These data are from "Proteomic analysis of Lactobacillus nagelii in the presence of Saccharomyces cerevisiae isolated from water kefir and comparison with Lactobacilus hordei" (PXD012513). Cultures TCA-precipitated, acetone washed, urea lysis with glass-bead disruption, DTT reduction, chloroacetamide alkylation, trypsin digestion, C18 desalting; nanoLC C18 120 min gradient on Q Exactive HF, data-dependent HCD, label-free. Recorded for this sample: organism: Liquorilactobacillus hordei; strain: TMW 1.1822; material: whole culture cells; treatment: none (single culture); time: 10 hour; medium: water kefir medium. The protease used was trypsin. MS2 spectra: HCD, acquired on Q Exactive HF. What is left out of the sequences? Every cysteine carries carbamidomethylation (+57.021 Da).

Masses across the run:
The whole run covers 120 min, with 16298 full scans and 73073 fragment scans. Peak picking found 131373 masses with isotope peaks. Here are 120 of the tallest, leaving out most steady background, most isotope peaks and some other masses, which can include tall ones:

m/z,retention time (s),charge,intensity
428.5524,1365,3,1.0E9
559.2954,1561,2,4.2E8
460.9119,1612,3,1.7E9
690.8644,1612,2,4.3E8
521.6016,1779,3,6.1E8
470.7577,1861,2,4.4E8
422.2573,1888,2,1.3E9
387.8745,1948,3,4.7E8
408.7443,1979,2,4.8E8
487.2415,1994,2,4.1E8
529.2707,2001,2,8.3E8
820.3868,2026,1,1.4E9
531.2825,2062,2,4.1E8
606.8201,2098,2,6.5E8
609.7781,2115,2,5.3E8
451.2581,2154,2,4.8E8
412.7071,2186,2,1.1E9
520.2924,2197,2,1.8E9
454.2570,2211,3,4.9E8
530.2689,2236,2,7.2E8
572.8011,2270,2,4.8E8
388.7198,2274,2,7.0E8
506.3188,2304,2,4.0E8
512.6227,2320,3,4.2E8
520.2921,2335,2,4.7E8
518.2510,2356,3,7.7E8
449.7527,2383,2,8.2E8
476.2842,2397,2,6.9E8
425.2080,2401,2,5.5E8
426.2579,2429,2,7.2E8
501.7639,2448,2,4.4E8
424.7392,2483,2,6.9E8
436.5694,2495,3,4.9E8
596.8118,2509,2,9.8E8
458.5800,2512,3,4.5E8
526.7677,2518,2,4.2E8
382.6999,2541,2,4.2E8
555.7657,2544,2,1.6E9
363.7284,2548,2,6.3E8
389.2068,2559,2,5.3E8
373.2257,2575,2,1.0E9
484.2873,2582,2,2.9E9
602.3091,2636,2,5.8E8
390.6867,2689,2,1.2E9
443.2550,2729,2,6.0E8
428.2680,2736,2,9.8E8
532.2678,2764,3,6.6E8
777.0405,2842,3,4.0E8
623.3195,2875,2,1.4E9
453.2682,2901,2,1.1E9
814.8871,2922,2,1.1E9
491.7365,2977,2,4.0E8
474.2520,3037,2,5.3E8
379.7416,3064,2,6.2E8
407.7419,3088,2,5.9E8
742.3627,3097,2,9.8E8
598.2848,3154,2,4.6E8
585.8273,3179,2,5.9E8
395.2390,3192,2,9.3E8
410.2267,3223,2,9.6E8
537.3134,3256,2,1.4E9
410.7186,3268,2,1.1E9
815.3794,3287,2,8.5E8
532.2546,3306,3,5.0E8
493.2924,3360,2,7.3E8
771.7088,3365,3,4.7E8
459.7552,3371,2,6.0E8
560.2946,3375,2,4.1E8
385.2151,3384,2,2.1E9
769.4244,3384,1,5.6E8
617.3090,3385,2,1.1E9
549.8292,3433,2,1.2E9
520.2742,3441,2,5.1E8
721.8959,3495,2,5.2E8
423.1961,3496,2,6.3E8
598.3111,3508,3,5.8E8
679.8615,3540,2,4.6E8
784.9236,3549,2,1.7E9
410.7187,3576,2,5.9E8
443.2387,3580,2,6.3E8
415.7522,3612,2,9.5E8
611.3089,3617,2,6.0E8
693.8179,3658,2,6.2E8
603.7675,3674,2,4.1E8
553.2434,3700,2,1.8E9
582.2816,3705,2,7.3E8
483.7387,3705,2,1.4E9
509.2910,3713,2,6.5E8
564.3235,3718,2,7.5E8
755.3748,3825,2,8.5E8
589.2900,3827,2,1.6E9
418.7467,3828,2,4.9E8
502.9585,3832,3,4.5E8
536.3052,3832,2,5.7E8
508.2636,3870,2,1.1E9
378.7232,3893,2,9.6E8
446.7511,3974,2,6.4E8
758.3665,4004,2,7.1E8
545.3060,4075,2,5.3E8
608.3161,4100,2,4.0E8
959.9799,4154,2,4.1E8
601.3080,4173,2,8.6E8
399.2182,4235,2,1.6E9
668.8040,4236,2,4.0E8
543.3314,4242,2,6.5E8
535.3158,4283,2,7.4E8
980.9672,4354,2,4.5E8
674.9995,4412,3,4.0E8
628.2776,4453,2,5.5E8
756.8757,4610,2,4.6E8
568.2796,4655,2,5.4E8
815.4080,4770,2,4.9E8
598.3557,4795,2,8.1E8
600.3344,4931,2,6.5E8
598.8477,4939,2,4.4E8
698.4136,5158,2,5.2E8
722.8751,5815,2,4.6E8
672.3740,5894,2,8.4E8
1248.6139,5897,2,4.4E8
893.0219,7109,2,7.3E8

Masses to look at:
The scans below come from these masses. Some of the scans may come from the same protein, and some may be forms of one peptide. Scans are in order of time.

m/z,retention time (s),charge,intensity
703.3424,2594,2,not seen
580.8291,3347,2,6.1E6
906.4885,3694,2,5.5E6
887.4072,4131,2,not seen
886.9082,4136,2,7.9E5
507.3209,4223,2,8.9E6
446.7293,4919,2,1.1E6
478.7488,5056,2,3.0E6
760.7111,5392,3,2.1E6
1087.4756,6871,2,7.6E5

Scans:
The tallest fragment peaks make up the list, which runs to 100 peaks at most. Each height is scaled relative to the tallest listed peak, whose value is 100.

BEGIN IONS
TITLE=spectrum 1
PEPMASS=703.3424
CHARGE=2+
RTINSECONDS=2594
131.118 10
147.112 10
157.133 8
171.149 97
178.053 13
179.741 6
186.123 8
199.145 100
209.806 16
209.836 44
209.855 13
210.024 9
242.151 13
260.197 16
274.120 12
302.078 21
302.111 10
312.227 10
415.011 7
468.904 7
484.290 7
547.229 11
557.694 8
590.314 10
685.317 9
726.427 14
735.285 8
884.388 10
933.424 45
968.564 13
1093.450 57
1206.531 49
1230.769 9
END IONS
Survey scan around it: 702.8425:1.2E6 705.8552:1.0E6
Peak labels:
* 147.11 = y1
* 260.20 = y2
* 590.31 = y5
* 933.42 = y8
* 1093.45 = y9
* 547.23 = y9 2+
* 1206.53 = y10
* 199.15 = b2
* 312.23 = b3
* 884.39 = b8-H2O
* 171.15 = a2
* 274.12 = int IC
ID: VVICDNNSENIK picked at isotope +1
Reliability: 0.99
Other candidates: none
Protein: Glycosyltransferase 2-like domain-containing protein (BSQ49_04350, A0A3S6QNG0, Liquorilactobacillus hordei)

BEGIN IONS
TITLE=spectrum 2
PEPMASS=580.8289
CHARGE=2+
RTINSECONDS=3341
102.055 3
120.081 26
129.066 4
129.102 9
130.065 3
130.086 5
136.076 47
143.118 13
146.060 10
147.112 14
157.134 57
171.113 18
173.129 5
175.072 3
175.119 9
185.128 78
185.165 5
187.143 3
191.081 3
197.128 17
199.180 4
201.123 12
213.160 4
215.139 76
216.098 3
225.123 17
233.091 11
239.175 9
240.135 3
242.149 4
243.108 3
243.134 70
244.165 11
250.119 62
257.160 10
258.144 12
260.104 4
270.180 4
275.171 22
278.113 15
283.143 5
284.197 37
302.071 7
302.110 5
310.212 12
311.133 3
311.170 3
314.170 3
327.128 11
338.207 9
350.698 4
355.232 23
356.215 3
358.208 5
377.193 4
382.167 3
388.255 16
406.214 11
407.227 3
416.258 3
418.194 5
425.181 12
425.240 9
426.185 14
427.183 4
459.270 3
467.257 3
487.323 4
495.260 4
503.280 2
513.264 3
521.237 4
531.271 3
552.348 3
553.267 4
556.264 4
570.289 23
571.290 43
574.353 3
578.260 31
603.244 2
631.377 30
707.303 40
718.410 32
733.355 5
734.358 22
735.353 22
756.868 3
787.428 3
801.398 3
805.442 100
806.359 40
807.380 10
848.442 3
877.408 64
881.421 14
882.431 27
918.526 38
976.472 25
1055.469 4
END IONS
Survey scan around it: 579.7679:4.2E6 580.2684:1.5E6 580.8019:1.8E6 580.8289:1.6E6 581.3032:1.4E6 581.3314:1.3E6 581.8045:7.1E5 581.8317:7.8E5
Peak labels:
* 147.11 = y1
* 275.17 = y2
* 388.26 = y3
* 487.32 = y4
* 574.35 = y5
* 631.38 = y6
* 718.41 = y7
* 805.44 = y8
* 918.53 = y9
* 243.13 = b2
* 356.22 = b3
* 129.10 = y1-H2O
* 130.09 = y1-NH3
* 257.16 = y2-H2O
* 258.14 = y2-NH3
* 787.43 = y8-H2O
* 225.12 = b2-H2O
* 338.21 = b3-H2O
* 425.24 = b4-H2O
* 102.06 = a1
* 215.14 = a2
ID: ELISSGSVIQK
Reliability: 0.99
Other candidates: none
Protein: Glycosyltransferase 2-like domain-containing protein (BSQ49_04350, A0A3S6QNG0, Liquorilactobacillus hordei)
Probably co-isolated: ALVAVEGDMQK (2+, m/z 580.80): b2 185.13, b3 284.20, b4 355.23, y3 406.21, y4 521.24, y5 578.26, y6 707.30, y8 877.41, y9 976.47

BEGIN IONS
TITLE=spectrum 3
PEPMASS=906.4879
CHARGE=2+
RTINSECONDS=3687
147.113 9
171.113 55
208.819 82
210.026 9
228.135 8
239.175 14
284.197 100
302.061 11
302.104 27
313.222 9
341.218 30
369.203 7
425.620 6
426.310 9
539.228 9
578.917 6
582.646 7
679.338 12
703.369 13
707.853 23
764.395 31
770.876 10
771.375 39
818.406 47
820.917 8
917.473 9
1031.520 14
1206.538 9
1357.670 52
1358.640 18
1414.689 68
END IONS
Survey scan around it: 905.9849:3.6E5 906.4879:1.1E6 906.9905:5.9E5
Peak labels:
* 147.11 = y1
* 703.37 = y6
* 818.41 = y7
* 917.47 = y8
* 1031.52 = y9
* 1357.67 = y12
* 679.34 = y12 2+
* 1414.69 = y13
* 707.85 = y13 2+
* 764.40 = y14 2+
* 820.92 = y15 2+
* 171.11 = b2
* 284.20 = b3
* 228.14 = int NI
ID: VAIIGPTQNVDSNQNIK picked at isotope +1
Reliability: 0.99
Other candidates: none
Protein: Glycosyltransferase 2-like domain-containing protein (BSQ49_04350, A0A3S6QNG0, Liquorilactobacillus hordei)

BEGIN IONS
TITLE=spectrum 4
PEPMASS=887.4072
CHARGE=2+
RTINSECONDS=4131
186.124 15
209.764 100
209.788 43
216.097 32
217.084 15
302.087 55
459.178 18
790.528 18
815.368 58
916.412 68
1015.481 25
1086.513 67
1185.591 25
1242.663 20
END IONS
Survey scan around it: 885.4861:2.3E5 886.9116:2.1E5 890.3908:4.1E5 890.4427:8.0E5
Peak labels:
* 815.37 = y7
* 916.41 = y8
* 1086.51 = y10
* 1185.59 = y11
* 216.10 = b2
* 459.18 = b4
* 1015.48 = b10
ID: NTNEEVAVTGFSYGER picked at isotope +1
Reliability: 0.90
Other candidates: none
Protein: DNA repair exonuclease (BSQ49_03395, A0A3Q8CLI9, Liquorilactobacillus hordei)

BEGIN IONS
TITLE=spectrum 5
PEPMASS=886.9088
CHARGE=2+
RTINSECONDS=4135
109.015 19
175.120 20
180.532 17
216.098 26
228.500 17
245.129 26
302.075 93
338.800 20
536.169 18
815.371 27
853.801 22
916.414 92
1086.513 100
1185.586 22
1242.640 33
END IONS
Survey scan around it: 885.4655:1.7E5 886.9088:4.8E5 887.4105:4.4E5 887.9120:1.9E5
Peak labels:
* 175.12 = y1
* 815.37 = y7
* 916.41 = y8
* 1086.51 = y10
* 1185.59 = y11
* 216.10 = b2
ID: NTNEEVAVTGFSYGER
Reliability: 0.90
Other candidates: none
Protein: DNA repair exonuclease (BSQ49_03395, A0A3Q8CLI9, Liquorilactobacillus hordei)

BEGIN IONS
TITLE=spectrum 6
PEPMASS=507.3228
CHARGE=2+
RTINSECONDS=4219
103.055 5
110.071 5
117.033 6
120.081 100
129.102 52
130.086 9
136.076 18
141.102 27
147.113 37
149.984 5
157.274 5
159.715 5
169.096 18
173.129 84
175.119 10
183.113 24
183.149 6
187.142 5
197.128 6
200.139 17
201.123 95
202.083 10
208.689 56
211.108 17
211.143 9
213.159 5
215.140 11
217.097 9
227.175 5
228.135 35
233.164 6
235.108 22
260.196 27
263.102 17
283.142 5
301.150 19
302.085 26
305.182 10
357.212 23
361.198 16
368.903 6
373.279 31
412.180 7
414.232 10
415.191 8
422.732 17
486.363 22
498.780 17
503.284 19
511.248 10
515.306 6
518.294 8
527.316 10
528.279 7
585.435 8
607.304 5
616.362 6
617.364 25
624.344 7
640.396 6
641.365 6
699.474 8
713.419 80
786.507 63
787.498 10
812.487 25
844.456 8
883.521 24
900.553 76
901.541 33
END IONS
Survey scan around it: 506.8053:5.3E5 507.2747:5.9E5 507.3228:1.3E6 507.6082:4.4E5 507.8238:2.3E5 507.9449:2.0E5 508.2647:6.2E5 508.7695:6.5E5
Peak labels:
* 147.11 = y1
* 260.20 = y2
* 373.28 = y3
* 486.36 = y4
* 585.44 = y5
* 699.47 = y6
* 786.51 = y7
* 900.55 = y8
* 228.14 = b2
* 528.28 = b5
* 641.37 = b6
* 129.10 = y1-H2O
* 130.09 = y1-NH3
* 883.52 = y8-NH3
* 211.11 = b2-NH3
* 412.18 = b4-NH3
* 511.25 = b5-NH3
* 624.34 = b6-NH3
* 200.14 = a2
* 283.14 = int SNV-H2O
* 301.15 = int SNV
* 414.23 = int SNVI
* 415.19 = int NSNV
ID: INSNVILLK
Reliability: 0.99
Other candidates: none
Protein: Glycosyltransferase 2-like domain-containing protein (BSQ49_04350, A0A3S6QNG0, Liquorilactobacillus hordei)

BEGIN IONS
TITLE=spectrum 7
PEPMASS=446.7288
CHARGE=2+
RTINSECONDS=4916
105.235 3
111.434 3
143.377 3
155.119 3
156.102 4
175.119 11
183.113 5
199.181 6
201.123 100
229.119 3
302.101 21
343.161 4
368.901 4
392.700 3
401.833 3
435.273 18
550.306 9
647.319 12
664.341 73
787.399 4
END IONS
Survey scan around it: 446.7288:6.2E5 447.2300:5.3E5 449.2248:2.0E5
Peak labels:
* 175.12 = y1
* 435.27 = y3
* 550.31 = y4
* 664.34 = y5
* 229.12 = b2
* 343.16 = b3
* 647.32 = y5-NH3
* 201.12 = a2
ID: DINDLFR
Reliability: 0.99
Other candidates: none
Protein: Glycosyltransferase 2-like domain-containing protein (BSQ49_04350, A0A3S6QNG0, Liquorilactobacillus hordei)

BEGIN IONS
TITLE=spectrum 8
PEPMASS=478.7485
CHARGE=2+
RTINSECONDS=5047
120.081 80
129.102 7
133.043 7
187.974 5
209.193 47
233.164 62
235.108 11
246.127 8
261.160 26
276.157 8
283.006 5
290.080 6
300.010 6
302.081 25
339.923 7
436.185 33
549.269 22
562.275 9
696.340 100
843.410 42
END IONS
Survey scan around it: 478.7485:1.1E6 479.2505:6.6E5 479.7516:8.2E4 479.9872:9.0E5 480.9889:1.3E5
Peak labels:
* 276.16 = y2
* 436.19 = y3
* 549.27 = y4
* 696.34 = y5
* 843.41 = y6
* 261.16 = b2
* 129.10 = y1-H2O
* 233.16 = a2
* 290.08 = int CE
* 120.08 = immonium F
* 133.04 = immonium C(cam)
ID: IFFLCEK
Reliability: 0.99
Other candidates: none
Protein: Glycosyltransferase 2-like domain-containing protein (BSQ49_04350, A0A3S6QNG0, Liquorilactobacillus hordei)

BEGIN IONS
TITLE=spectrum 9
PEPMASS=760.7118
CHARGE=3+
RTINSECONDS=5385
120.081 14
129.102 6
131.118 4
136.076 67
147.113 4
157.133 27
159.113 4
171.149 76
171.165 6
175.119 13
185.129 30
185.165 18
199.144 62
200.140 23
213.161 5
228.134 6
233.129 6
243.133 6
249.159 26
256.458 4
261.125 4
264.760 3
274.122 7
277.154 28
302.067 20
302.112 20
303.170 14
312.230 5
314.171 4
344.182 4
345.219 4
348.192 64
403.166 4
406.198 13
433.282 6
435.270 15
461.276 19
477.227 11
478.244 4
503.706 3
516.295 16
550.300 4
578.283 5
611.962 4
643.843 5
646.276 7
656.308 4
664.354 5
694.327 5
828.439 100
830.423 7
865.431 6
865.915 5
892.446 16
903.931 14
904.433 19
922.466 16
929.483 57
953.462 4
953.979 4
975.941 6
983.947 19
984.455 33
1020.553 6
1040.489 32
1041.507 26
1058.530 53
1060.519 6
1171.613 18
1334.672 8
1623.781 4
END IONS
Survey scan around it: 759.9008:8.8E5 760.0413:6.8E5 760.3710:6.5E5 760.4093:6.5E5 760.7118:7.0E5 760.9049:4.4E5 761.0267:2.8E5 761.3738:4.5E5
Peak labels:
* 175.12 = y1
* 435.27 = y3
* 550.30 = y4
* 664.35 = y5
* 892.45 = y7
* 1020.55 = y8
* 903.93 = y15 2+
* 983.95 = y16 2+
* 1040.49 = y17 2+
* 199.14 = b2
* 312.23 = b3
* 171.15 = a2
* 120.08 = immonium F
* 904.43 = y15 2+ M+1
* 984.46 = y16 2+ M+1
ID: VVICDNNSENIKDINDLFR picked at isotope +2
Reliability: 0.99
Other candidates: none
Protein: Glycosyltransferase 2-like domain-containing protein (BSQ49_04350, A0A3S6QNG0, Liquorilactobacillus hordei)

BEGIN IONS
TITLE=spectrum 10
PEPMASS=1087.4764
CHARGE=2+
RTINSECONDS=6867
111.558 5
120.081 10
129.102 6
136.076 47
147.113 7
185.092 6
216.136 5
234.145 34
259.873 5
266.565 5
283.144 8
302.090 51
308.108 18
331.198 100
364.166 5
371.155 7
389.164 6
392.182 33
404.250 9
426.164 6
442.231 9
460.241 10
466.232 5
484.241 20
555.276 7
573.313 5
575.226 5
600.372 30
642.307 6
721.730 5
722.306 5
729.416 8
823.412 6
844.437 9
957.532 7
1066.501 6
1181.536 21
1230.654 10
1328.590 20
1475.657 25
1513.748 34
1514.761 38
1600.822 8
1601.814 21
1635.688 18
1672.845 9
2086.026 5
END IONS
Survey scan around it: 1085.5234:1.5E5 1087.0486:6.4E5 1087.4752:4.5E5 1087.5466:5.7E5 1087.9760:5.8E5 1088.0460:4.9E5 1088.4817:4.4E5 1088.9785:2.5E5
Peak labels:
* 147.11 = y1
* 234.15 = y2
* 331.20 = y3
* 460.24 = y4
* 573.31 = y5
* 823.41 = y7
* 1066.50 = y9
* 1181.54 = y10
* 1328.59 = y11
* 1475.66 = y12
* 1635.69 = y13
* 392.18 = b3
* 129.10 = y1-H2O
* 216.14 = y2-H2O
* 442.23 = y4-H2O
* 185.09 = int PS
* 308.11 = int FC
* 426.16 = int DYF
* 120.08 = immonium F
* 136.08 = immonium Y
ID: IDYFCFFDQDSYLEPSK
Reliability: 0.99
Other candidates: none
Protein: Glycosyltransferase 2-like domain-containing protein (BSQ49_04350, A0A3S6QNG0, Liquorilactobacillus hordei)

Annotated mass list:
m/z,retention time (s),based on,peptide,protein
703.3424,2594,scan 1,VVICDNNSENIK picked at isotope +1,Glycosyltransferase 2-like domain-containing protein (A0A3S6QNG0)
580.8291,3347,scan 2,ELISSGSVIQK,Glycosyltransferase 2-like domain-containing protein (A0A3S6QNG0)
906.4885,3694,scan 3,VAIIGPTQNVDSNQNIK picked at isotope +1,Glycosyltransferase 2-like domain-containing protein (A0A3S6QNG0)
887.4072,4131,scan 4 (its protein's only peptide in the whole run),NTNEEVAVTGFSYGER picked at isotope +1,DNA repair exonuclease (A0A3Q8CLI9) (rests on one peptide)
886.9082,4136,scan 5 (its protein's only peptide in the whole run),NTNEEVAVTGFSYGER,DNA repair exonuclease (A0A3Q8CLI9) (rests on one peptide)
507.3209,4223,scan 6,INSNVILLK,Glycosyltransferase 2-like domain-containing protein (A0A3S6QNG0)
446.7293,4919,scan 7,DINDLFR,Glycosyltransferase 2-like domain-containing protein (A0A3S6QNG0)
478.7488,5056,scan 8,IFFLCEK,Glycosyltransferase 2-like domain-containing protein (A0A3S6QNG0)
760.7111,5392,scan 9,VVICDNNSENIKDINDLFR picked at isotope +2,Glycosyltransferase 2-like domain-containing protein (A0A3S6QNG0)
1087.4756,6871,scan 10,IDYFCFFDQDSYLEPSK,Glycosyltransferase 2-like domain-containing protein (A0A3S6QNG0)

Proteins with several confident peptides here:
- Scans 1, 2, 3, 6, 7, 8, 9 and 10: 8 peptides of Glycosyltransferase 2-like domain-containing protein (BSQ49_04350, A0A3S6QNG0, Liquorilactobacillus hordei). These scans cover residues 39-66, 91-114, 123-139 and 145-155 of its 280 residues.